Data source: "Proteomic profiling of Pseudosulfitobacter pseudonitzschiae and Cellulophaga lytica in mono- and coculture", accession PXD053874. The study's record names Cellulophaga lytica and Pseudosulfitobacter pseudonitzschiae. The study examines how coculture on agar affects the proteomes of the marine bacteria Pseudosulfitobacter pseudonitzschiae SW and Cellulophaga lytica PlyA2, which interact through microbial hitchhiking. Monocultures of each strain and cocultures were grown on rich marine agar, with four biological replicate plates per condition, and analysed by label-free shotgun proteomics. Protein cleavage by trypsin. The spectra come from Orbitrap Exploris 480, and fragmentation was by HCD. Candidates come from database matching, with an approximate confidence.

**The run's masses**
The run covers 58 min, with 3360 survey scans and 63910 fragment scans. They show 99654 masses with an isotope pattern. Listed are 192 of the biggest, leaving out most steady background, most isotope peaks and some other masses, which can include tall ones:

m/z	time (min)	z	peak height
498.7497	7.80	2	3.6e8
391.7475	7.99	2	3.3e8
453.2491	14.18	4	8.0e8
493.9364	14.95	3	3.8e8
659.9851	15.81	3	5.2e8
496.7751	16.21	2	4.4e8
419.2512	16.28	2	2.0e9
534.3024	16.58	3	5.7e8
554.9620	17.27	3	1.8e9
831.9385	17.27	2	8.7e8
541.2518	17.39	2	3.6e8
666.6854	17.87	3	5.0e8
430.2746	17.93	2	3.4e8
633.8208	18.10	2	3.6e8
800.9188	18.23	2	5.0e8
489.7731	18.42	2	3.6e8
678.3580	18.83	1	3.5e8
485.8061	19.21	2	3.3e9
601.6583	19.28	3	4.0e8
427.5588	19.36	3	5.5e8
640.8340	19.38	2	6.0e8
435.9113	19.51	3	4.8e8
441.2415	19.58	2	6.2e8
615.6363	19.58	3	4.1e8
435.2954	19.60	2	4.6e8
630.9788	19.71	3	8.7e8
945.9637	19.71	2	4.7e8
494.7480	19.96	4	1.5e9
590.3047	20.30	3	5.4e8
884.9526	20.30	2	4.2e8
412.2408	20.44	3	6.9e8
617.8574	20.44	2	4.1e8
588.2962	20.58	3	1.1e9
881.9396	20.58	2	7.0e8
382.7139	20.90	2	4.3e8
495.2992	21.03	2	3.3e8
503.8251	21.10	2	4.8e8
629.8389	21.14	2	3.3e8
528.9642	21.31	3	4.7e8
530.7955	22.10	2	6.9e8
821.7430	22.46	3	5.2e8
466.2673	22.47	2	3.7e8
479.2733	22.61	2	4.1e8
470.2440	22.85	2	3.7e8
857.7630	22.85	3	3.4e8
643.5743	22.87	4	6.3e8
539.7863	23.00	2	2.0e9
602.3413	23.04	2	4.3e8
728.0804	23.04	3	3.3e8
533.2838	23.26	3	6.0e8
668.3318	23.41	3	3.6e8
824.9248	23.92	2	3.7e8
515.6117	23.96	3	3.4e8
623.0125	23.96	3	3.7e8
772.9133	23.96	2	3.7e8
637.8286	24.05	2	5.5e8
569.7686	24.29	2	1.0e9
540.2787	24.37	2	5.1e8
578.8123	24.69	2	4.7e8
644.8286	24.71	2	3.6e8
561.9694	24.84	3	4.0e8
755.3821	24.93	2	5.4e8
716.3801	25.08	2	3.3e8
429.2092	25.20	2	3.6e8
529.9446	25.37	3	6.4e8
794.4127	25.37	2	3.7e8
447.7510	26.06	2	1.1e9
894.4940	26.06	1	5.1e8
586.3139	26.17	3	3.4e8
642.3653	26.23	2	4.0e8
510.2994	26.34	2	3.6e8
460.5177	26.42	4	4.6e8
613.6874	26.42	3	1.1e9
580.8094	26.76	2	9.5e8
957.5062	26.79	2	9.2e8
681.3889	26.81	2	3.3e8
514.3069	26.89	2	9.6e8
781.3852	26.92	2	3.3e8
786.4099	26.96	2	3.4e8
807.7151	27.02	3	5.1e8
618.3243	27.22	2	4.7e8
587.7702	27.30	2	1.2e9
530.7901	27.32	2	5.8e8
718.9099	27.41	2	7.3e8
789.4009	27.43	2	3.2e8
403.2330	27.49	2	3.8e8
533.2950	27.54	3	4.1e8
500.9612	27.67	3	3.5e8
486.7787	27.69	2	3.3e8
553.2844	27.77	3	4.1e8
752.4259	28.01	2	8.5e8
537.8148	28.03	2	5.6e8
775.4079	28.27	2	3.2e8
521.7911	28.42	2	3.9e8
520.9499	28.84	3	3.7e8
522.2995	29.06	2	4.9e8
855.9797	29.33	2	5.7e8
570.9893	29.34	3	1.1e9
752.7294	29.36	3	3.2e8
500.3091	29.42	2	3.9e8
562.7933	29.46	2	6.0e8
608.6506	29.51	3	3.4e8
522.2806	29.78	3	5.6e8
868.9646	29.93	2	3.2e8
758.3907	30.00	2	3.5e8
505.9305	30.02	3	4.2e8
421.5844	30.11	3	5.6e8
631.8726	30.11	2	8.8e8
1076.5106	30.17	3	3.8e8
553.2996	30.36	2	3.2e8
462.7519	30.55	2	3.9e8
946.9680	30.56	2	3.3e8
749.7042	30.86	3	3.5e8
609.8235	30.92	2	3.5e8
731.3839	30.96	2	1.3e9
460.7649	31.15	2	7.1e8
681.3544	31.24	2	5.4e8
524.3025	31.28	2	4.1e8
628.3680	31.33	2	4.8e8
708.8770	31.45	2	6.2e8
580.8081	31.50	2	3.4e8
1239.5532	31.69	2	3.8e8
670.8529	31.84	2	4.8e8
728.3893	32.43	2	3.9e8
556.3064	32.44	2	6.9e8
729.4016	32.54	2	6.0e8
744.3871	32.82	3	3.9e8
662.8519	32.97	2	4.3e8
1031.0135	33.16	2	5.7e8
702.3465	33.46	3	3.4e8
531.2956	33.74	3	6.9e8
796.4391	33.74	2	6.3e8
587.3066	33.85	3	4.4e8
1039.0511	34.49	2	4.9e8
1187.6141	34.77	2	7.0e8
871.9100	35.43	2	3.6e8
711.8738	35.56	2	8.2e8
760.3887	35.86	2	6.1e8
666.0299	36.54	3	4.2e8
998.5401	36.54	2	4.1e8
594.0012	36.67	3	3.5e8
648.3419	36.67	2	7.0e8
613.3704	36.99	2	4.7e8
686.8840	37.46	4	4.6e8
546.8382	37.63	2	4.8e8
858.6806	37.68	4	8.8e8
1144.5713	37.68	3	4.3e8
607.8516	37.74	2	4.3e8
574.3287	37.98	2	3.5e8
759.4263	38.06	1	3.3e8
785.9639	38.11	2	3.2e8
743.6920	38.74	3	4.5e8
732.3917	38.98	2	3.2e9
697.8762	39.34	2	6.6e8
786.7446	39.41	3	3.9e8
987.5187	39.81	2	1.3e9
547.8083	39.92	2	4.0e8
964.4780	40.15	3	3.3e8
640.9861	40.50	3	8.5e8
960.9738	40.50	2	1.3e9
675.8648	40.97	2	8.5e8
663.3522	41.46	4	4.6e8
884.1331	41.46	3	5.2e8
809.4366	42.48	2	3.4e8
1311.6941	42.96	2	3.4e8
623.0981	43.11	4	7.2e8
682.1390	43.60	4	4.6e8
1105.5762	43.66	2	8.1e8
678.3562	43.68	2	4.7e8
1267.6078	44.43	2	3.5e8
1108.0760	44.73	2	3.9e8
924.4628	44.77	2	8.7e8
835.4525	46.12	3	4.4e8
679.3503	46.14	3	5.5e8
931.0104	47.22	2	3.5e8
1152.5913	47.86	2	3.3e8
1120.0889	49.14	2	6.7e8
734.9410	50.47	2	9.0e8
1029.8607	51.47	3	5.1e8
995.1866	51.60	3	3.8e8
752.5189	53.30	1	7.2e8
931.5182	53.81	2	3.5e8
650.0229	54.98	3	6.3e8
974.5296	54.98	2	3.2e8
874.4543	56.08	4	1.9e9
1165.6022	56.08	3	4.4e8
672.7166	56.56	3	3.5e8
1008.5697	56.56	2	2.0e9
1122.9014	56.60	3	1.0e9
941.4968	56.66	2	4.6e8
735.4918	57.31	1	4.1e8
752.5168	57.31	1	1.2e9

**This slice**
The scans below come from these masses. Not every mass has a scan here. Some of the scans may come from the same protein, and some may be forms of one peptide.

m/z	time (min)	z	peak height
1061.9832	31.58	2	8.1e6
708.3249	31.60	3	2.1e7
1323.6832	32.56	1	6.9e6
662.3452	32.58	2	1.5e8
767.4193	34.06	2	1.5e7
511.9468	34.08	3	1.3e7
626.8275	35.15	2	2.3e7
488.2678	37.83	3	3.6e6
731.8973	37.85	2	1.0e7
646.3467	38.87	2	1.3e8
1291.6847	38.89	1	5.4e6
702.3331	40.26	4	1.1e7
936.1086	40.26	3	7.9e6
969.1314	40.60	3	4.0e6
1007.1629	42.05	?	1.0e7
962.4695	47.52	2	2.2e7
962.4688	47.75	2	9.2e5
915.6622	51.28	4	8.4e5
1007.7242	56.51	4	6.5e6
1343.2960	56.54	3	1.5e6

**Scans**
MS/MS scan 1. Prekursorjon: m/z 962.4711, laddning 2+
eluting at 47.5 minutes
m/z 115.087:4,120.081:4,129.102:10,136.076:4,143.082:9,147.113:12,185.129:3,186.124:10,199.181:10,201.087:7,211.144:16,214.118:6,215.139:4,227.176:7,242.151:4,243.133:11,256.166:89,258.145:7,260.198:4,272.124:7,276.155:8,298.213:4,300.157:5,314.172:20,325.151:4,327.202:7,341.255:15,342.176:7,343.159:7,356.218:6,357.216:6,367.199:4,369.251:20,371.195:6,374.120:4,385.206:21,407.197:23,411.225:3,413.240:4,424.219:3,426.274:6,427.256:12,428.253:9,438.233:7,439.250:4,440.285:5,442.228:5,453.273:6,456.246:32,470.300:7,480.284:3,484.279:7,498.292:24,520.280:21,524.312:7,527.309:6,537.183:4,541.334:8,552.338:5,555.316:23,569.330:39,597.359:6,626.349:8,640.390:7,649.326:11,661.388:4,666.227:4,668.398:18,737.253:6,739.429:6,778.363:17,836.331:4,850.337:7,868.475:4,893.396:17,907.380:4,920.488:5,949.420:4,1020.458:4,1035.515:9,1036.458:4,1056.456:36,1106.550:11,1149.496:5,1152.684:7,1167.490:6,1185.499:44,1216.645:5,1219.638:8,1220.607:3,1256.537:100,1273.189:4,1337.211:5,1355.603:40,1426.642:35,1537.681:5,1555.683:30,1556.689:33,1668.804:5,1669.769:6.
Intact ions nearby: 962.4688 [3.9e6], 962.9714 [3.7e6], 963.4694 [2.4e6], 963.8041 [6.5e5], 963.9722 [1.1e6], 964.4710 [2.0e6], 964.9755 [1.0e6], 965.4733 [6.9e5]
Likeliest peptide: AALIEAVAEYDEELMEK 99%
Source protein: Elongation factor G (fusA, F0REZ0)
Peak labels: 147.113 is y1; 276.155 is y2; 407.197 is y3; 520.280 is y4; 649.326 is y5; 778.363 is y6; 893.396 is y7; 1056.456 is y8; 1185.499 is y9; 1256.537 is y10; 1355.603 is y11; 1426.642 is y12; 1555.683 is y13; 143.082 is b2; 256.166 is b3; 369.251 is b4; 498.292 is b5; 569.330 is b6; 668.398 is b7; 739.429 is b8; 868.475 is b9; 129.102 is y1-H2O; 258.145 is y2-H2O; 1167.490 is y9-H2O; 1537.681 is y13-H2O; 480.284 is b5-H2O; 115.087 is a2; 341.255 is a4; 470.300 is a5; 541.334 is a6; 185.129 is AL internal; 199.181 is LI-CO internal; 201.087 is EA internal; 215.139 is IE-CO internal; 227.176 is LI internal; 242.151 is AVA internal; 243.133 is IE internal; 298.213 is ALI internal; 300.157 is EAV internal; 314.172 is IEA internal; 356.218 is LIE internal; 371.195 is EAVA internal; 374.120 is DEE internal; 413.240 is IEAV internal; 427.256 is ALIE internal; 537.183 is EYDE internal; 136.076 is Y immonium; 1556.689 is y13 iso1
Looks chimeric with: NVQLTIDRIVAESEVLADMQSKGEIK (3+), giving 214.118 is b2; 260.198 is y2; 342.176 is b3; 661.388 is y6; 920.488 is y8; 1035.515 is y9; 1106.550 is y10; 1219.638 is y11

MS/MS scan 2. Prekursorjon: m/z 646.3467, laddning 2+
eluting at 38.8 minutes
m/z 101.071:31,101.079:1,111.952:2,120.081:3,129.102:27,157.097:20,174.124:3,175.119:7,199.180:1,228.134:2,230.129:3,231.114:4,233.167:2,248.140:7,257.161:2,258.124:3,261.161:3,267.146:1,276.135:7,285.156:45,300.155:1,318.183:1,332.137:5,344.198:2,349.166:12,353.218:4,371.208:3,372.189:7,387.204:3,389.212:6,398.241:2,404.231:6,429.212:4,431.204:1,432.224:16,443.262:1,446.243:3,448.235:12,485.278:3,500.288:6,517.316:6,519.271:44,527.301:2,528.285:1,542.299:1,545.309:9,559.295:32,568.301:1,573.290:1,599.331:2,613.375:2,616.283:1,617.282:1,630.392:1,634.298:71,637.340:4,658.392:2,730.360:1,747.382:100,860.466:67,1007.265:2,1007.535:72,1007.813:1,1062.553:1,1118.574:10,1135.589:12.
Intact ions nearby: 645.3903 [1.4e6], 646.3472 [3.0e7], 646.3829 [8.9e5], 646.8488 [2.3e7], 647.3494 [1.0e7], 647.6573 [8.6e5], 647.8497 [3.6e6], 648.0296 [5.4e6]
Likeliest peptide: GVQFLLDAVC[+71.0371]R 90%
Source protein: Elongation factor G (fusA, F0REZ0)
Peak labels: 175.119 is y1; 349.166 is y2; 448.235 is y3; 519.271 is y4; 634.298 is y5; 747.382 is y6; 860.466 is y7; 1007.535 is y8; 1135.589 is y9; 568.301 is y9(2+); 157.097 is b2; 285.156 is b3; 432.224 is b4; 545.309 is b5; 658.392 is b6; 332.137 is y2-NH3; 431.204 is y3-NH3; 616.283 is y5-H2O; 730.360 is y6-NH3; 1118.574 is y9-NH3; 559.295 is y9-H2O(2+); 267.146 is b3-H2O; 527.301 is b5-H2O; 528.285 is b5-NH3; 129.102 is a2; 257.161 is a3; 404.231 is a4; 517.316 is a5; 637.340 is precursor-H2O(2+); 228.134 is VQ internal; 233.167 is FL-CO internal; 248.140 is QF-CO internal; 261.161 is FL internal; 276.135 is QF internal; 300.155 is LDA internal; 101.071 is Q immonium; 120.081 is F immonium

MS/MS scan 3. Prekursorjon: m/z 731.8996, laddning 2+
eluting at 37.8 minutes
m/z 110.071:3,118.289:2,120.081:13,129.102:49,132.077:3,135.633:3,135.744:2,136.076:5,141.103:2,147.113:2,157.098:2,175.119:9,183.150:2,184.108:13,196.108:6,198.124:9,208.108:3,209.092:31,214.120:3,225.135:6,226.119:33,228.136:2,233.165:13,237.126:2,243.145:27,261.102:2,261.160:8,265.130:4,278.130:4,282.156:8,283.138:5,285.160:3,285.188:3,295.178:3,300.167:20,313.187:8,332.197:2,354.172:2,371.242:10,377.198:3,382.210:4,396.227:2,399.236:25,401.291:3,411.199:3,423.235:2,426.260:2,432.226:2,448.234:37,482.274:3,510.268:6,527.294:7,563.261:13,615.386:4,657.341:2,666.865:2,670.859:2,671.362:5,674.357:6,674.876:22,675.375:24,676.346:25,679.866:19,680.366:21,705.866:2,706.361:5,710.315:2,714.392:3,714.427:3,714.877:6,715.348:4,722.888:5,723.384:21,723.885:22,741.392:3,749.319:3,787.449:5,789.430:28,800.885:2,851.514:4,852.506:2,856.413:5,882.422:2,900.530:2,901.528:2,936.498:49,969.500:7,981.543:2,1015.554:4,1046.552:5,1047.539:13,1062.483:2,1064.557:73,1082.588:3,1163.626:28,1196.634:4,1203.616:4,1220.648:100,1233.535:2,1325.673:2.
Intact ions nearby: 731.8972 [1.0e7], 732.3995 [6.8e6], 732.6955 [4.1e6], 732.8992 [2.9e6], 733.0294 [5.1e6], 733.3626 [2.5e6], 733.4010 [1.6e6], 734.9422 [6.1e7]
Likeliest peptide: NKGVQFLLDAVCR 90%
Source protein: Elongation factor G (fusA, F0REZ0)
Peak labels: 175.119 is y1; 278.130 is y2; 377.198 is y3; 448.234 is y4; 563.261 is y5; 676.346 is y6; 789.430 is y7; 936.498 is y8; 1064.557 is y9; 1163.626 is y10; 1220.648 is y11; 674.876 is y12(2+); 243.145 is b2; 300.167 is b3; 399.236 is b4; 527.294 is b5; 674.357 is b6; 787.449 is b7; 900.530 is b8; 1015.554 is b9; 261.102 is y2-NH3; 1046.552 is y9-H2O; 1047.539 is y9-NH3; 1203.616 is y11-NH3; 225.135 is b2-H2O; 226.119 is b2-NH3; 282.156 is b3-H2O; 283.138 is b3-NH3; 382.210 is b4-NH3; 510.268 is b5-NH3; 657.341 is b6-NH3; 371.242 is a4; 722.888 is precursor-H2O(2+); 723.384 is precursor-NH3(2+); 129.102 is GV-CO internal; 157.098 is GV internal; 228.136 is VQ internal; 233.165 is FL-CO internal; 261.160 is FL internal; 432.226 is GVQF internal; 120.081 is F immonium; 675.375 is y12(2+) iso1; 723.885 is precursor-NH3(2+) iso1; 901.528 is b8 iso1

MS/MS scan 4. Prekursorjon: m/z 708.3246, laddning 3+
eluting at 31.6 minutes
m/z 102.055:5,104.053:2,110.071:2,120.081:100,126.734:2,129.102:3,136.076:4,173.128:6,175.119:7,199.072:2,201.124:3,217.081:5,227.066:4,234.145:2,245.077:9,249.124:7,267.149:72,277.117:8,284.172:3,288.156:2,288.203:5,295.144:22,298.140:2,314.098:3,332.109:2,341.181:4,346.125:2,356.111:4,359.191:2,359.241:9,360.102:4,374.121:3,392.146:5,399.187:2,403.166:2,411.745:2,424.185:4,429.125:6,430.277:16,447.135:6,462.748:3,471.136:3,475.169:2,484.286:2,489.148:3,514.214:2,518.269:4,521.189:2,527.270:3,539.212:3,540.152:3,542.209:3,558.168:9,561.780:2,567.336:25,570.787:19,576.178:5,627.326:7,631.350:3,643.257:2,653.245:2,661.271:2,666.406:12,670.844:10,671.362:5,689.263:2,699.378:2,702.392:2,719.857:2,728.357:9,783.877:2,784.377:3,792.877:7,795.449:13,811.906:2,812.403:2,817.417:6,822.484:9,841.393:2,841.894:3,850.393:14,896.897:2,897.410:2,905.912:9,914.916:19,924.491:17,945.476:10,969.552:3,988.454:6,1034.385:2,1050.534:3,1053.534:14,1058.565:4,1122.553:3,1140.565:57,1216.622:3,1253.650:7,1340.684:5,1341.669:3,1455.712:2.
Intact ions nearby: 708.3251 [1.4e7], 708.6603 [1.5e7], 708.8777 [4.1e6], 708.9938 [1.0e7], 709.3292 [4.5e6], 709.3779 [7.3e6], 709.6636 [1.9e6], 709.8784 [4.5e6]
Likeliest peptide: FFEDEDSISEEEVHAALR 99%
Source protein: Elongation factor G (fusA, F0REZ0)
Peak labels: 175.119 is y1; 288.203 is y2; 359.241 is y3; 430.277 is y4; 567.336 is y5; 284.172 is y5(2+); 666.406 is y6; 795.449 is y7; 924.491 is y8; 462.748 is y8(2+); 1053.534 is y9; 527.270 is y9(2+); 1140.565 is y10; 570.787 is y10(2+); 1253.650 is y11; 627.326 is y11(2+); 1340.684 is y12; 670.844 is y12(2+); 1455.712 is y13; 728.357 is y13(2+); 792.877 is y14(2+); 850.393 is y15(2+); 914.916 is y16(2+); 988.454 is y17(2+); 295.144 is b2; 424.185 is b3; 539.212 is b4; 518.269 is y9-H2O(2+); 1122.553 is y10-H2O; 561.780 is y10-H2O(2+); 783.877 is y14-H2O(2+); 841.393 is y15-H2O(2+); 905.912 is y16-H2O(2+); 267.149 is a2; 199.072 is SE-H2O internal; 217.081 is SE internal; 227.066 is ED-H2O internal; 245.077 is ED internal; 249.124 is FE-CO internal; 277.117 is FE internal; 314.098 is EDS-H2O internal; 332.109 is EDS internal; 346.125 is SEE internal; 356.111 is EDE-H2O internal; 360.102 is DED internal; 374.121 is EDE internal; 392.146 is FED internal; 447.135 is DEDS internal; 475.169 is SEEE internal; 489.148 is EDED internal; 521.189 is FEDE internal; 102.055 is E immonium; 110.071 is H immonium; 120.081 is F immonium; 784.377 is y14-H2O(2+) iso1; 841.894 is y15-H2O(2+) iso1
Looks chimeric with: SLSAIQDALAANSR (2+), giving 201.124 is b2; 288.156 is b3; 359.191 is b4; 631.350 is y6; 702.392 is y7; 817.417 is y8; 945.476 is y9; 1058.565 is y10; 1216.622 is y12

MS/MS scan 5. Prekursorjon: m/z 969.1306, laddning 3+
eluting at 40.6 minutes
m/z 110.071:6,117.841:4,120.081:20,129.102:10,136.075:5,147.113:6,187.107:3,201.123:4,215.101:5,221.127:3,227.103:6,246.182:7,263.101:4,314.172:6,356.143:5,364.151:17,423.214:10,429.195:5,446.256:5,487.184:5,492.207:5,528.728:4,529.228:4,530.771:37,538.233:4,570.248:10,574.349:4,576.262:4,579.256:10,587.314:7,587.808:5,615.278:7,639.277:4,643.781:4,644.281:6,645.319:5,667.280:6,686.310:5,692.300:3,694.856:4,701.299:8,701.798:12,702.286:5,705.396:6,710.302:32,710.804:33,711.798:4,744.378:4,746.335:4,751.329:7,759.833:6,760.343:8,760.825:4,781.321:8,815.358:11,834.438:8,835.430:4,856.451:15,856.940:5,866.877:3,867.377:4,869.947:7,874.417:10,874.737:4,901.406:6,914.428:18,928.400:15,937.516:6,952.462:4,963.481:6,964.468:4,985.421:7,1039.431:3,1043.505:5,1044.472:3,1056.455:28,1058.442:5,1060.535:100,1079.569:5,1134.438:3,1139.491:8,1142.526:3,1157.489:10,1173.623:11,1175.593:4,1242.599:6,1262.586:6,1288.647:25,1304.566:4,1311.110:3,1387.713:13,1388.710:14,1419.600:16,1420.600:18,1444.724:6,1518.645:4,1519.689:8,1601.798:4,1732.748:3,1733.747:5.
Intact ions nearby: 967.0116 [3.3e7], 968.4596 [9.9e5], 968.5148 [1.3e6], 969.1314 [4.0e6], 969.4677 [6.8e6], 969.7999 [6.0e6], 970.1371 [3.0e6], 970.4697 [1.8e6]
Likeliest peptide: VWHDENFGATFDVVDIPEEMKAEVK 99%
Source protein: Elongation factor G (fusA, F0REZ0)
Peak labels: 147.113 is y1; 246.182 is y2; 446.256 is y4; 574.349 is y5; 705.396 is y6; 834.438 is y7; 963.481 is y8; 1060.535 is y9; 530.771 is y9(2+); 1173.623 is y10; 587.314 is y10(2+); 1288.647 is y11; 1387.713 is y12; 1601.798 is y14; 423.214 is b3; 538.233 is b4; 667.280 is b5; 781.321 is b6; 928.400 is b7; 985.421 is b8; 1056.455 is b9; 528.728 is b9(2+); 1157.489 is b10; 579.256 is b10(2+); 1304.566 is b11; 1419.600 is b12; 710.302 is b12(2+); 1518.645 is b13; 759.833 is b13(2+); 1732.748 is b15; 866.877 is b15(2+); 129.102 is y1-H2O; 1043.505 is y9-NH3; 952.462 is y17-NH3(2+); 1039.431 is b9-NH3; 1139.491 is b10-H2O; 570.248 is b10-H2O(2+); 643.781 is b11-H2O(2+); 644.281 is b11-NH3(2+); 701.299 is b12-H2O(2+); 701.798 is b12-NH3(2+); 751.329 is b13-NH3(2+); 914.428 is b16-H2O(2+); 187.107 is DV-CO internal; 215.101 is DV internal; 227.103 is PE internal; 263.101 is FD internal; 314.172 is DVV internal; 356.143 is PEE internal; 364.151 is TFD internal; 429.195 is DVVD internal; 487.184 is PEEM internal; 615.278 is PEEMK internal; 110.071 is H immonium; 120.081 is F immonium; 529.228 is b9(2+) iso1; 710.804 is b12(2+) iso1; 867.377 is b15(2+) iso1; 1388.710 is y12 iso1; 1420.600 is b12 iso1; 1733.747 is b15 iso1

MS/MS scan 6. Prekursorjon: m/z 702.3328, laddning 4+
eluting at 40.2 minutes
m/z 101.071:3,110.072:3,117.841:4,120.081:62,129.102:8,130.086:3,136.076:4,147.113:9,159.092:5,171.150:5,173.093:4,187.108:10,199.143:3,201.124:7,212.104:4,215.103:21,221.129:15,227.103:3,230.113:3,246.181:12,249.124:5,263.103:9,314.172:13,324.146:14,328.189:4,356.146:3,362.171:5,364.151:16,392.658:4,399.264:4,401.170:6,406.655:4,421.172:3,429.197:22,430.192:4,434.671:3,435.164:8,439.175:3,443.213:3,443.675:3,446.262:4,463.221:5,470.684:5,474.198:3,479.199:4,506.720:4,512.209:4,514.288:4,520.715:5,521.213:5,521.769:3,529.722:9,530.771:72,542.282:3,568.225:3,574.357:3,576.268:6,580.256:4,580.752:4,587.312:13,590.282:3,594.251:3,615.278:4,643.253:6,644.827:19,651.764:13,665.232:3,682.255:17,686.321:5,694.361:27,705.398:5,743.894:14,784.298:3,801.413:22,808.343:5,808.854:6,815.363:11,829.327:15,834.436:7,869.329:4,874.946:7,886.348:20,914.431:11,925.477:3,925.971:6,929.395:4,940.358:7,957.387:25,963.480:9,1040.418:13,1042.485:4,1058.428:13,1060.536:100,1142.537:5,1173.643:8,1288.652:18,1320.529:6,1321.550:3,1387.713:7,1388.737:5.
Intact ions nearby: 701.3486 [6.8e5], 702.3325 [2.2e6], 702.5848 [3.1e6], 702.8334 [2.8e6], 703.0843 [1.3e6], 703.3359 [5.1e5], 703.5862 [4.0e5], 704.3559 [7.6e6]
Compared with scan 5, this peptide measures about 99.07 Da lighter. Shared peaks include scan 5's y6, y7, y8, y9, y9(2+), y10(2+), y11 and y12. Shifted by that mass: scan 5's b3 to 324.146 (b2 here), b4 to 439.175 (b3 here), b5 to 568.225 (b4 here), b6 to 682.255 (b5 here), b7 to 829.327 (b6 here).
Likeliest peptide: WHDENFGATFDVVDIPEEMKAEVK 99%
Source protein: Elongation factor G (fusA, F0REZ0)
Peak labels: 147.113 is y1; 246.181 is y2; 446.262 is y4; 574.357 is y5; 705.398 is y6; 834.436 is y7; 963.480 is y8; 1060.536 is y9; 530.771 is y9(2+); 587.312 is y10(2+); 1288.652 is y11; 644.827 is y11(2+); 1387.713 is y12; 694.361 is y12(2+); 743.894 is y13(2+); 801.413 is y14(2+); 874.946 is y15(2+); 925.477 is y16(2+); 324.146 is b2; 439.175 is b3; 568.225 is b4; 682.255 is b5; 829.327 is b6; 886.348 is b7; 443.675 is b7(2+); 957.387 is b8; 479.199 is b8(2+); 1058.428 is b9; 529.722 is b9(2+); 1320.529 is b11; 129.102 is y1-H2O; 130.086 is y1-NH3; 521.769 is y9-H2O(2+); 665.232 is b5-NH3; 406.655 is b6-NH3(2+); 869.329 is b7-NH3; 434.671 is b7-H2O(2+); 435.164 is b7-NH3(2+); 940.358 is b8-NH3; 470.684 is b8-NH3(2+); 1040.418 is b9-H2O; 520.715 is b9-H2O(2+); 521.213 is b9-NH3(2+); 594.251 is b10-H2O(2+); 651.764 is b11-H2O(2+); 808.343 is b14-H2O(2+); 929.395 is a8; 171.150 is VV-CO internal; 173.093 is AT internal; 187.108 is DV-CO internal; 199.143 is VV internal; 212.104 is GAT-H2O internal; 215.103 is DV internal; 221.129 is TF-CO internal; 227.103 is PE internal; 230.113 is GAT internal; 249.124 is TF internal; 263.103 is FD internal; 314.172 is DVV internal; 328.189 is VDI internal; 356.146 is PEE internal; 362.171 is FDV internal; 364.151 is TFD internal; 429.197 is DVVD internal; 463.221 is TFDV internal; 615.278 is PEEMK internal; 686.321 is PEEMKA internal; 110.072 is H immonium; 120.081 is F immonium; 159.092 is W immonium; 925.971 is y16(2+) iso1

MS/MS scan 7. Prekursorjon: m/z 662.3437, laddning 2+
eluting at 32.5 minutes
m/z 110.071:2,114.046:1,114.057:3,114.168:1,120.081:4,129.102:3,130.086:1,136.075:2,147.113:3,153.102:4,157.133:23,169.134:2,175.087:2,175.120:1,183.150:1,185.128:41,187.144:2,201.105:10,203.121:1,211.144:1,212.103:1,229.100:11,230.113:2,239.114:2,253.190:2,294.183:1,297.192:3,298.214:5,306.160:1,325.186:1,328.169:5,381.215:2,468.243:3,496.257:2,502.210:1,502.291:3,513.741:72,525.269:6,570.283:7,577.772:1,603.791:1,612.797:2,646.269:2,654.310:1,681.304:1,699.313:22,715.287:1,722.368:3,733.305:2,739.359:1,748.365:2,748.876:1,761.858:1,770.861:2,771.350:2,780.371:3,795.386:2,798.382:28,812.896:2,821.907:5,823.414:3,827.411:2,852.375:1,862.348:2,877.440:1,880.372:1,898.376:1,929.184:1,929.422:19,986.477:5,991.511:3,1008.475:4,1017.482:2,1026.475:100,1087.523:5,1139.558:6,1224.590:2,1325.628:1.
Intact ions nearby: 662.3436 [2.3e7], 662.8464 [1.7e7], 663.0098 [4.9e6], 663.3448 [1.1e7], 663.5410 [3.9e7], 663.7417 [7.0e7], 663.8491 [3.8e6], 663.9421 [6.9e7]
Likeliest peptide: AIIPMVC[+71.0371]GSSFK 90%
Source protein: Elongation factor G (fusA, F0REZ0)
Peak labels: 147.113 is y1; 294.183 is y2; 381.215 is y3; 468.243 is y4; 525.269 is y5; 699.313 is y6; 798.382 is y7; 929.422 is y8; 1026.475 is y9; 513.741 is y9(2+); 1139.558 is y10; 570.283 is y10(2+); 185.128 is b2; 298.214 is b3; 129.102 is y1-H2O; 130.086 is y1-NH3; 681.304 is y6-H2O; 780.371 is y7-H2O; 157.133 is a2; 183.150 is IP-CO internal; 201.105 is PM-CO internal; 211.144 is IP internal; 229.100 is PM internal; 328.169 is PMV internal; 646.269 is PMVC[+71.0371]GS internal; 120.081 is F immonium
Looks chimeric with: AGTIFAVTHTYTGYPMVR (3+), giving 175.120 is y1; 230.113 is b3; 722.368 is y6; 823.414 is y7; 986.477 is y8; 1087.523 is y9; 1224.590 is y10; 1325.628 is y11

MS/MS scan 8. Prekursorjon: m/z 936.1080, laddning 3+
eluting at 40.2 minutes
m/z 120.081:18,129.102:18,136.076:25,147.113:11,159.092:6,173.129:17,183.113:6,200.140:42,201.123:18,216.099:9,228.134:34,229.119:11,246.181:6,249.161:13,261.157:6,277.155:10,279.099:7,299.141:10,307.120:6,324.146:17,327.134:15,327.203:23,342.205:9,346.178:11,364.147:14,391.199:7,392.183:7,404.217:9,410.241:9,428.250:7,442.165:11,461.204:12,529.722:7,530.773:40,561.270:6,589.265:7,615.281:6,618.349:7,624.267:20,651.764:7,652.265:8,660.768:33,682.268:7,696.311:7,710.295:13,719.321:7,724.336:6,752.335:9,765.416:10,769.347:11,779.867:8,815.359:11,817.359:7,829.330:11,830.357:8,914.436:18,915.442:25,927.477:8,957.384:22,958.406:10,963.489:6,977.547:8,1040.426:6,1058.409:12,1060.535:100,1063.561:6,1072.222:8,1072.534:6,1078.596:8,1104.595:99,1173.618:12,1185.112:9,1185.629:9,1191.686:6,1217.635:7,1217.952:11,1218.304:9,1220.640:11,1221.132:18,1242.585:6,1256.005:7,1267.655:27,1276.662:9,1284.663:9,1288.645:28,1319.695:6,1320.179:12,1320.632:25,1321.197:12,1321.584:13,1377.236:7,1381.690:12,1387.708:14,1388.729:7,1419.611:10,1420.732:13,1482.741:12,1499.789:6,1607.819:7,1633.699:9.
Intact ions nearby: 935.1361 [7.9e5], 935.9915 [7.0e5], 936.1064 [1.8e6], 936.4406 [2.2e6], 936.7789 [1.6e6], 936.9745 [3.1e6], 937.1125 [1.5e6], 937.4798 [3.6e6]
The same neutral mass as scan 6, in a different charge state and at about the same time. The peaks in common include that scan's b9(2+), y1, y2, y8, y9, y9(2+), y11 and y12.
Likeliest peptide: WHDENFGATFDVVDIPEEMKAEVK 99%
Source protein: Elongation factor G (fusA, F0REZ0)
Peak labels: 147.113 is y1; 246.181 is y2; 963.489 is y8; 1060.535 is y9; 530.773 is y9(2+); 1173.618 is y10; 1288.645 is y11; 1387.708 is y12; 324.146 is b2; 682.268 is b5; 829.330 is b6; 957.384 is b8; 529.722 is b9(2+); 660.768 is b11(2+); 1419.611 is b12; 710.295 is b12(2+); 1633.699 is b14; 817.359 is b14(2+); 129.102 is y1-H2O; 428.250 is y4-H2O; 1040.426 is b9-H2O; 651.764 is b11-H2O(2+); 652.265 is b11-NH3(2+); 1321.584 is b23-H2O(2+); 615.281 is PEEMK internal; 120.081 is F immonium; 159.092 is W immonium

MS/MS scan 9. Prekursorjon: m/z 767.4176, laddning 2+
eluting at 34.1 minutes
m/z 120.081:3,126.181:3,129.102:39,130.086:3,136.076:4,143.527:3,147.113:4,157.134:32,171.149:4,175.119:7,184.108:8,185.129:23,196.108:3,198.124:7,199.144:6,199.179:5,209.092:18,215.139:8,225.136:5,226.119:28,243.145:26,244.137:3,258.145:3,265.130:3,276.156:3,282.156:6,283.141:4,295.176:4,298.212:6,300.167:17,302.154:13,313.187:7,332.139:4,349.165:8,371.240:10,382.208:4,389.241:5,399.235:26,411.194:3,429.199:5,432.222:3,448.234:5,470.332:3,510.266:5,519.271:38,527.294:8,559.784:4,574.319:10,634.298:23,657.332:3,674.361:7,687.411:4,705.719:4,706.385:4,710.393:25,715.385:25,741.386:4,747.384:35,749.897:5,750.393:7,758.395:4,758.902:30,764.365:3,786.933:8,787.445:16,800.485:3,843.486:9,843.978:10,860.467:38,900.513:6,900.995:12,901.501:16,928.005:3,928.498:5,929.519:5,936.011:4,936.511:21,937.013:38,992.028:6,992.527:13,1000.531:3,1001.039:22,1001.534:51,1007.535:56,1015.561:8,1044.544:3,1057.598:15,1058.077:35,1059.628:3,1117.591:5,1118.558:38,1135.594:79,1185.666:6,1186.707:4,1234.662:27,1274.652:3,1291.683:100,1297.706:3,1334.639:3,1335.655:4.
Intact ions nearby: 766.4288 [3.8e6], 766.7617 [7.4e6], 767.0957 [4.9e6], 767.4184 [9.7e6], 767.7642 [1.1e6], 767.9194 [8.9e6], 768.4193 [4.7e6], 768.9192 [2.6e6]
Compared with scan 3, the neutral mass is about 71.04 Da heavier. Recurring here: scan 3's b2, b3, b4, b5, b6, b7, b9 and y1. Shifted by that mass: that scan's y2 to 349.165, y3 to 448.234, y4 to 519.271, y5 to 634.298, y6 to 747.384.
Likeliest peptide: NKGVQFLLDAVC[+71.0371]R 90%
Source protein: Elongation factor G (fusA, F0REZ0)
Peak labels: 175.119 is y1; 349.165 is y2; 448.234 is y3; 519.271 is y4; 634.298 is y5; 747.384 is y6; 860.467 is y7; 1007.535 is y8; 1135.594 is y9; 1234.662 is y10; 1291.683 is y11; 710.393 is y12(2+); 243.145 is b2; 300.167 is b3; 399.235 is b4; 527.294 is b5; 674.361 is b6; 787.445 is b7; 1015.561 is b9; 1185.666 is b11; 332.139 is y2-NH3; 1117.591 is y9-H2O; 1118.558 is y9-NH3; 559.784 is y9-NH3(2+); 1274.652 is y11-NH3; 225.136 is b2-H2O; 226.119 is b2-NH3; 282.156 is b3-H2O; 283.141 is b3-NH3; 382.208 is b4-NH3; 510.266 is b5-NH3; 657.332 is b6-NH3; 371.240 is a4; 758.902 is precursor-NH3(2+); 432.222 is GVQF internal; 120.081 is F immonium
Looks chimeric with: ALIEADIEEQKKEIIGQLEK (3+), giving 147.113 is y1; 185.129 is b2; 276.156 is y2; 298.212 is b3; 389.241 is y3; 574.319 is y5; 800.485 is y7

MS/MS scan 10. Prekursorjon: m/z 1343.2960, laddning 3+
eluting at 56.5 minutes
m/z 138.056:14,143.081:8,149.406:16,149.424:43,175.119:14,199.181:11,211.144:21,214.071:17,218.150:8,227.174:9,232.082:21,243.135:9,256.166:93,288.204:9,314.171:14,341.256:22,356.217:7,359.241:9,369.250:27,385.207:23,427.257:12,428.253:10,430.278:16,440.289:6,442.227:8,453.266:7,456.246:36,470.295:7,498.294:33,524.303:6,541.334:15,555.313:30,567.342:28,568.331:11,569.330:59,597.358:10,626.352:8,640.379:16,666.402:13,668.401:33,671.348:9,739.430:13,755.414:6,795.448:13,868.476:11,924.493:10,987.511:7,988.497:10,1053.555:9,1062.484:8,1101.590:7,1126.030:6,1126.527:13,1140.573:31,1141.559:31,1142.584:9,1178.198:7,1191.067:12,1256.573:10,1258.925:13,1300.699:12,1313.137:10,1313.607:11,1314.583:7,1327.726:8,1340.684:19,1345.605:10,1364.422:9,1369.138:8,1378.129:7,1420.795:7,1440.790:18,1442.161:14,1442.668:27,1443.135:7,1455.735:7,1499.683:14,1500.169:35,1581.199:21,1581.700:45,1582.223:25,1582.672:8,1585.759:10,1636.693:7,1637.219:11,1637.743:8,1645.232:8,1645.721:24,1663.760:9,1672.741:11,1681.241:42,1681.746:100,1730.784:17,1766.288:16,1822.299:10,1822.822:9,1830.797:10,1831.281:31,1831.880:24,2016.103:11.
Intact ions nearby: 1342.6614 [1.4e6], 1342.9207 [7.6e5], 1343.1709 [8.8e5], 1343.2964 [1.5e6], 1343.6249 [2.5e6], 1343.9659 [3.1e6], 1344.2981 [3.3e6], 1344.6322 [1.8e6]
Against scan 4, this peptide measures about 1904.91 Da heavier. Shared peaks include that scan's y3, y4, y5, y6, y7, y8, y10 and y12.
Likeliest peptide: AALIEAVAEYDEELMEKFFEDEDSISEEEVHAALR 99%
Source protein: Elongation factor G (fusA, F0REZ0)
Peak labels: 175.119 is y1; 288.204 is y2; 359.241 is y3; 430.278 is y4; 567.342 is y5; 666.402 is y6; 795.448 is y7; 924.493 is y8; 1140.573 is y10; 1340.684 is y12; 1126.030 is y19(2+); 1645.232 is y27(2+); 143.081 is b2; 256.166 is b3; 369.250 is b4; 498.294 is b5; 569.330 is b6; 668.401 is b7; 739.430 is b8; 868.476 is b9; 1681.746 is b29(2+); 1636.693 is y27-NH3(2+); 1672.741 is b29-H2O(2+); 341.256 is a4; 470.295 is a5; 541.334 is a6; 314.171 is IEA internal; 356.217 is LIE internal; 427.257 is ALIE internal; 1126.527 is y19(2+) iso1; 1645.721 is y27(2+) iso1

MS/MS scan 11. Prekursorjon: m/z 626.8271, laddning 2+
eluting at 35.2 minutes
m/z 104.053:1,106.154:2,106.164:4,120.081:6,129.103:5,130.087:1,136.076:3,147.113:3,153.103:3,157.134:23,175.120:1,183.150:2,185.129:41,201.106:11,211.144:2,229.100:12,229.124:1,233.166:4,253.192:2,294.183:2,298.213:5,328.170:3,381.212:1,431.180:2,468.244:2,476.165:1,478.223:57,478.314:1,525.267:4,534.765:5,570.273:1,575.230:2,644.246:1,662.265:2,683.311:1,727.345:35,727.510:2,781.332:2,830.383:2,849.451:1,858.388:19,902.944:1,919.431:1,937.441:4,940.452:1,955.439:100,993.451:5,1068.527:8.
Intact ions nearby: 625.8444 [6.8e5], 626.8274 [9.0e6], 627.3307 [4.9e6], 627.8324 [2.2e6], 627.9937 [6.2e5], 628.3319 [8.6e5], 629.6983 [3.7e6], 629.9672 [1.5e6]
Against scan 7, this peptide measures about 71.03 Da lighter. The peaks in common include that scan's b2, b3, y1, y2, y3, y4 and y5. Shifted by that mass, divided by the ion's charge: that scan's y7 to 727.345, y8 to 858.388, y9 to 955.439, y9(2+) to 478.223, y10 to 1068.527.
Likeliest peptide: AIIPMVCGSSFK 90%
Source protein: Elongation factor G (fusA, F0REZ0)
Peak labels: 147.113 is y1; 294.183 is y2; 381.212 is y3; 468.244 is y4; 525.267 is y5; 727.345 is y7; 858.388 is y8; 955.439 is y9; 478.223 is y9(2+); 1068.527 is y10; 534.765 is y10(2+); 185.129 is b2; 298.213 is b3; 129.103 is y1-H2O; 130.087 is y1-NH3; 157.134 is a2; 183.150 is IP-CO internal; 201.106 is PM-CO internal; 211.144 is IP internal; 229.100 is PM internal; 328.170 is PMV internal; 431.180 is PMVC internal; 575.230 is PMVCGS internal; 104.053 is M immonium; 120.081 is F immonium

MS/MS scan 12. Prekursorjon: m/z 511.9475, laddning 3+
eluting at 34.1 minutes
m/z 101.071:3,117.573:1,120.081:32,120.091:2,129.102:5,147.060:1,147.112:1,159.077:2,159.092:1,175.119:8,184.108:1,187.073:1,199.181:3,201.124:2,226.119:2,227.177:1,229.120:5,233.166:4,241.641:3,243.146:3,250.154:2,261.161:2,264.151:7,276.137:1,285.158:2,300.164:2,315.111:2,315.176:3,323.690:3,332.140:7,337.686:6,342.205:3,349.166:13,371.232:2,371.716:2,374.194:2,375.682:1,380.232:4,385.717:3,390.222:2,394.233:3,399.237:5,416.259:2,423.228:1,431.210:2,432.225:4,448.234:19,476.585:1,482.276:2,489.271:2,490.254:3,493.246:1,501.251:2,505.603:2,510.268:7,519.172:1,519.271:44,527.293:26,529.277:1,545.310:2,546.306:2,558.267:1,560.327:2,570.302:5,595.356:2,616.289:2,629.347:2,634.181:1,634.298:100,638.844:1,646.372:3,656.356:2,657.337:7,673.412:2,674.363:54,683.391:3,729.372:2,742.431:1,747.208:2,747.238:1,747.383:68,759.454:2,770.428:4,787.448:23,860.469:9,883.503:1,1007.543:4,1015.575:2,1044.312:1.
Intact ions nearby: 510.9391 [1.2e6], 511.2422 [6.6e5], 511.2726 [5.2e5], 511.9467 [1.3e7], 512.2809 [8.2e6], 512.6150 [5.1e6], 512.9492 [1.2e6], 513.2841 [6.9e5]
The same neutral mass as scan 9, at another charge and at about the same time. Recurring here: that scan's y1, y2, y3, y4, y5, y6, y7 and y8.
Likeliest peptide: NKGVQFLLDAVC[+71.0371]R 90%
Source protein: Elongation factor G (fusA, F0REZ0)
Peak labels: 175.119 is y1; 349.166 is y2; 448.234 is y3; 519.271 is y4; 634.298 is y5; 747.383 is y6; 374.194 is y6(2+); 860.469 is y7; 1007.543 is y8; 243.146 is b2; 300.164 is b3; 399.237 is b4; 527.293 is b5; 264.151 is b5(2+); 674.363 is b6; 337.686 is b6(2+); 787.448 is b7; 332.140 is y2-NH3; 431.210 is y3-NH3; 616.289 is y5-H2O; 729.372 is y6-H2O; 226.119 is b2-NH3; 510.268 is b5-NH3; 656.356 is b6-H2O; 657.337 is b6-NH3; 770.428 is b7-NH3; 385.717 is b7-NH3(2+); 883.503 is b8-NH3; 646.372 is a6; 759.454 is a7; 159.077 is DA-CO internal; 187.073 is DA internal; 199.181 is LL-CO internal; 201.124 is LD-CO internal; 227.177 is LL internal; 229.120 is LD internal; 233.166 is FL-CO internal; 261.161 is FL internal; 276.137 is QF internal; 285.158 is GVQ internal; 342.205 is LLD internal; 432.225 is GVQF internal; 489.271 is FLLD internal; 101.071 is Q immonium; 120.081 is F immonium

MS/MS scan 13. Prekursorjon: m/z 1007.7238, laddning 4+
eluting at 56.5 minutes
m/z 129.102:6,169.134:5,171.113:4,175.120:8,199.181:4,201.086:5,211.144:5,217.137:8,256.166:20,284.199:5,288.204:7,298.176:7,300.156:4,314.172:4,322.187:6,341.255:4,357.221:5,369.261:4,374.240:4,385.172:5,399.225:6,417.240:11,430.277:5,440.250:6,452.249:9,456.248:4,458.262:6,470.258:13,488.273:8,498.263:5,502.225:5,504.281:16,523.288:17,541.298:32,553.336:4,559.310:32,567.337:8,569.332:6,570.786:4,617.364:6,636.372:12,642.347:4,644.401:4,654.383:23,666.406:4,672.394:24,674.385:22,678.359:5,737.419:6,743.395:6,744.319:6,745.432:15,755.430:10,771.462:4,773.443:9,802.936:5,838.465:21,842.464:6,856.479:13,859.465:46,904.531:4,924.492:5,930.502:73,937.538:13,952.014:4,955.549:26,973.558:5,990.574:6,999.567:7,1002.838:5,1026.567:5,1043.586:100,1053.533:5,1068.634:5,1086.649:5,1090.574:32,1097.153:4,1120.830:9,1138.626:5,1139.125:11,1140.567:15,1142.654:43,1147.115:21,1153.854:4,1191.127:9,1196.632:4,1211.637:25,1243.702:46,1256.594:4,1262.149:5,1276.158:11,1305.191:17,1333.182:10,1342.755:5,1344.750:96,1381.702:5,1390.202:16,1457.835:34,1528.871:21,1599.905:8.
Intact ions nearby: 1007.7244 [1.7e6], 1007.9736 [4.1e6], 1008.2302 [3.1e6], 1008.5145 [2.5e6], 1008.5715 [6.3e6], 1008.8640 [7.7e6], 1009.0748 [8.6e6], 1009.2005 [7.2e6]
The same neutral mass as scan 10, in a different charge state and at about the same time. The peaks in common include scan 10's b6, y1, y2, y4, y5, y6, y8 and y10.
Likeliest peptide: AALIEAVAEYDEELMEKFFEDEDSISEEEVHAALR 90%
Source protein: Elongation factor G (fusA, F0REZ0)
Peak labels: 175.120 is y1; 288.204 is y2; 430.277 is y4; 567.337 is y5; 666.406 is y6; 924.492 is y8; 1053.533 is y9; 1140.567 is y10; 570.786 is y10(2+); 1097.153 is y27(3+); 1120.830 is y28(3+); 1153.854 is y29(3+); 256.166 is b3; 569.332 is b6
Looks chimeric with: TTLTAAITTVLANAGLSELR (2+), giving 488.273 is b5; 504.281 is y4; 559.310 is b6; 617.364 is y5; 672.394 is b7; 674.385 is y6; 773.443 is b8; 859.465 is y8; 930.502 is y9; 973.558 is b10; 1043.586 is y10; 1086.649 is b11; 1142.654 is y11; 1243.702 is y12; 1342.755 is b14; 1344.750 is y13; 1457.835 is y14; 1528.871 is y15; 1599.905 is b17

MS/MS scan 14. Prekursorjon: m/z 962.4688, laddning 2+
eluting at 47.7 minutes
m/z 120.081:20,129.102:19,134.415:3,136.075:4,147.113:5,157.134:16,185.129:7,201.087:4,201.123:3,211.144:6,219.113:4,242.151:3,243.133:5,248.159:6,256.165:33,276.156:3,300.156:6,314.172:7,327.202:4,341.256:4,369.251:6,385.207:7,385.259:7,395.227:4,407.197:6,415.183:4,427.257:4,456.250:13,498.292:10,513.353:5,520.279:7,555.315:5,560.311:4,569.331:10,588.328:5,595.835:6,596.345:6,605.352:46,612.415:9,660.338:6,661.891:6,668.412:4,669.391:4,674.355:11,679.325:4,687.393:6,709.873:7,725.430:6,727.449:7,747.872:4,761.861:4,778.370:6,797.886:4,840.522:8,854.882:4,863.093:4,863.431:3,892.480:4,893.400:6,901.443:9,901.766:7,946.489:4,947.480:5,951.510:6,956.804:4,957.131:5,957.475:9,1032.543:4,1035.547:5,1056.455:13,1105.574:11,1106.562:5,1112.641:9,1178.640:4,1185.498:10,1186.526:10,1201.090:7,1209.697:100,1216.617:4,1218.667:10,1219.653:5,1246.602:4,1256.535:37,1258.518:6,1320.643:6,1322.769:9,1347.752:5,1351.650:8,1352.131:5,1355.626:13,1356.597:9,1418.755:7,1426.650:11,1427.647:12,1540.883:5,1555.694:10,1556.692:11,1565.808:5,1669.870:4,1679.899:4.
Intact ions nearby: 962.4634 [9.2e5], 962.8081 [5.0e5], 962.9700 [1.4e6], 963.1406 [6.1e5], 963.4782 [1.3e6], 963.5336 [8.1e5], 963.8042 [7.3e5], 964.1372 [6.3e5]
Same precursor as scan 1 and at about the same time. Recurring here: that scan's y6, y7, y8, y9, y10, y11, y12 and y13.
Likeliest peptide: AALIEAVAEYDEELMEK 99%
Source protein: Elongation factor G (fusA, F0REZ0)
Peak labels: 147.113 is y1; 276.156 is y2; 407.197 is y3; 520.279 is y4; 778.370 is y6; 893.400 is y7; 1056.455 is y8; 1185.498 is y9; 1256.535 is y10; 1355.626 is y11; 1426.650 is y12; 1555.694 is y13; 256.165 is b3; 369.251 is b4; 498.292 is b5; 569.331 is b6; 129.102 is y1-H2O; 341.256 is a4; 242.151 is AVA internal; 300.156 is EAV internal; 314.172 is IEA internal; 427.257 is ALIE internal; 136.075 is Y immonium; 1427.647 is y12 iso1; 1556.692 is y13 iso1
Looks chimeric with: TKGGMIVDVFGIEAFLPGSQIDVKPIR (3+), giving 385.259 is y3; 513.353 is y4; 727.449 is y6; 1105.574 is b11; 1112.641 is y10; 1209.697 is y11; 1540.883 is y14; 1565.808 is b15

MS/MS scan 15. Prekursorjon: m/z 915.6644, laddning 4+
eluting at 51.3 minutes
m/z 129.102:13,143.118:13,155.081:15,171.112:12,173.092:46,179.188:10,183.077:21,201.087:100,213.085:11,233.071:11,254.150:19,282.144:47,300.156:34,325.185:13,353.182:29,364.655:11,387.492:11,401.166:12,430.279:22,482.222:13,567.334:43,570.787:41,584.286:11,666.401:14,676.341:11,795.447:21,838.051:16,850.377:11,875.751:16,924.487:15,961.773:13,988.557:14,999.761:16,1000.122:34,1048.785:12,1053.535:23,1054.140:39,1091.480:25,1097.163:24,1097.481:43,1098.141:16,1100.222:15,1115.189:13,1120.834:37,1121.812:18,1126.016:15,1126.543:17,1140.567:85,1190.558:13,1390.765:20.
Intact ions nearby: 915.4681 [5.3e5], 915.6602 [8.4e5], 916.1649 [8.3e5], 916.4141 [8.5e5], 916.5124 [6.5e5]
Compared with scan 13, this peptide measures about 368.24 Da lighter. The peaks in common include that scan's y5, y6, y8, y9, y10, y10(2+), y27(3+) and y28(3+).
Likeliest peptide: EAVAEYDEELMEKFFEDEDSISEEEVHAALR 90%
Source protein: Elongation factor G (fusA, F0REZ0)
Peak labels: 430.279 is y4; 567.334 is y5; 666.401 is y6; 795.447 is y7; 924.487 is y8; 1053.535 is y9; 1140.567 is y10; 570.787 is y10(2+); 1126.016 is y19(2+); 1190.558 is y20(2+); 1054.140 is y26(3+); 1097.163 is y27(3+); 1120.834 is y28(3+); 201.087 is b2; 300.156 is b3; 183.077 is b2-H2O; 282.144 is b3-H2O; 353.182 is b4-H2O; 482.222 is b5-H2O; 173.092 is a2; 143.118 is AV-CO internal; 171.112 is AV internal

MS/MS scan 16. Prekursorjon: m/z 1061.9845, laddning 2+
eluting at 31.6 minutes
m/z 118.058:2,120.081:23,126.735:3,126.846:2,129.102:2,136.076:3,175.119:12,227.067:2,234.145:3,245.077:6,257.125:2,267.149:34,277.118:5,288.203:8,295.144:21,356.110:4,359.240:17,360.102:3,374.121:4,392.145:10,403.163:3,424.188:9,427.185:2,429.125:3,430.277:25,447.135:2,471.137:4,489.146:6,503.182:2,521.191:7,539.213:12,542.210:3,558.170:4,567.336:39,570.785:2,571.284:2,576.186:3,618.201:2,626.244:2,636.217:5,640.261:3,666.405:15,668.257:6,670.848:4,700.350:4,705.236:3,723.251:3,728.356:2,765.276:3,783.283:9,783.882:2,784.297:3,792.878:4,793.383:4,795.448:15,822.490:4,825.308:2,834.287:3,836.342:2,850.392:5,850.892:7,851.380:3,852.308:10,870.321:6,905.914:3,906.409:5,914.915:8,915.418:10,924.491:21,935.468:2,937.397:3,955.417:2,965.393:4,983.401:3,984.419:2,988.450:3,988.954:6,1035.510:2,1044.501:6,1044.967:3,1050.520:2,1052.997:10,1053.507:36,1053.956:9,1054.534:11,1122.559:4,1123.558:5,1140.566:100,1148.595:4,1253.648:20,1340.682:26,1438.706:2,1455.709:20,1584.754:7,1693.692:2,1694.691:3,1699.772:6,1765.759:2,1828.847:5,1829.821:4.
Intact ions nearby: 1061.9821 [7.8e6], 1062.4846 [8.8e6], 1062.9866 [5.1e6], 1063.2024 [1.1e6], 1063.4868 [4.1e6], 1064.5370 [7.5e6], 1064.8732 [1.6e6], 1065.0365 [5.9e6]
The same neutral mass as scan 4, in a different charge state and at about the same time. Shared peaks include scan 4's y12, y12(2+), y13, y13(2+), y14(2+), y15(2+), y16(2+) and y17(2+).
Likeliest peptide: FFEDEDSISEEEVHAALR 99%
Source protein: Elongation factor G (fusA, F0REZ0)
Peak labels: 175.119 is y1; 288.203 is y2; 359.240 is y3; 430.277 is y4; 567.336 is y5; 666.405 is y6; 795.448 is y7; 924.491 is y8; 1140.566 is y10; 570.785 is y10(2+); 1253.648 is y11; 1340.682 is y12; 670.848 is y12(2+); 1455.709 is y13; 728.356 is y13(2+); 1584.754 is y14; 792.878 is y14(2+); 1699.772 is y15; 850.392 is y15(2+); 914.915 is y16(2+); 988.450 is y17(2+); 295.144 is b2; 424.188 is b3; 539.213 is b4; 668.257 is b5; 783.283 is b6; 870.321 is b7; 983.401 is b8; 1693.692 is b14; 1122.559 is y10-H2O; 905.914 is y16-H2O(2+); 906.409 is y16-NH3(2+); 765.276 is b6-H2O; 852.308 is b7-H2O; 965.393 is b8-H2O; 267.149 is a2; 640.261 is a5; 227.067 is ED-H2O internal; 245.077 is ED internal; 277.118 is FE internal; 356.110 is EDE-H2O internal; 360.102 is DED internal; 374.121 is EDE internal; 392.145 is FED internal; 447.135 is DEDS internal; 489.146 is EDED internal; 521.191 is FEDE internal; 120.081 is F immonium; 571.284 is y10(2+) iso1; 793.383 is y14(2+) iso1; 850.892 is y15(2+) iso1; 915.418 is y16(2+) iso1; 988.954 is y17(2+) iso1; 1123.558 is y10-H2O iso1; 1694.691 is b14 iso1

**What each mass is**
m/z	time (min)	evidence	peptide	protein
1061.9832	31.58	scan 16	FFEDEDSISEEEVHAALR	fusA
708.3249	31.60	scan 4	FFEDEDSISEEEVHAALR	fusA
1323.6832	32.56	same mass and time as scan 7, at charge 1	AIIPMVC[+71.0371]GSSFK	fusA
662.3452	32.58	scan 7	AIIPMVC[+71.0371]GSSFK	fusA
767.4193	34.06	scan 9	NKGVQFLLDAVC[+71.0371]R	fusA
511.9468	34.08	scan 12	NKGVQFLLDAVC[+71.0371]R	fusA
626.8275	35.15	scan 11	AIIPMVCGSSFK	fusA
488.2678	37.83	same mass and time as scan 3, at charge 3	NKGVQFLLDAVCR	fusA
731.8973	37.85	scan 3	NKGVQFLLDAVCR	fusA
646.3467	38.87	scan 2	GVQFLLDAVC[+71.0371]R	fusA
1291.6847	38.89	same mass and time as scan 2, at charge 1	GVQFLLDAVC[+71.0371]R	fusA
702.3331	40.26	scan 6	WHDENFGATFDVVDIPEEMKAEVK	fusA
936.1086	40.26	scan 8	WHDENFGATFDVVDIPEEMKAEVK	fusA
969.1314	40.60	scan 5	VWHDENFGATFDVVDIPEEMKAEVK	fusA
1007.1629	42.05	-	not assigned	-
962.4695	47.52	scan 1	AALIEAVAEYDEELMEK	fusA
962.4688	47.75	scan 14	AALIEAVAEYDEELMEK	fusA
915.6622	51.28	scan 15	EAVAEYDEELMEKFFEDEDSISEEEVHAALR	fusA
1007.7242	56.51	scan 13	AALIEAVAEYDEELMEKFFEDEDSISEEEVHAALR	fusA
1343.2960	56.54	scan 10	AALIEAVAEYDEELMEKFFEDEDSISEEEVHAALR	fusA

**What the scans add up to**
- Scans 1, 2, 3, 4, 5, 6, 7, 8, 9, 10, 11, 12, 13, 14, 15 and 16: 9 peptides of Elongation factor G (fusA, F0REZ0). These scans cover residues 196-220, 224-258 and 265-289 of its 710 residues.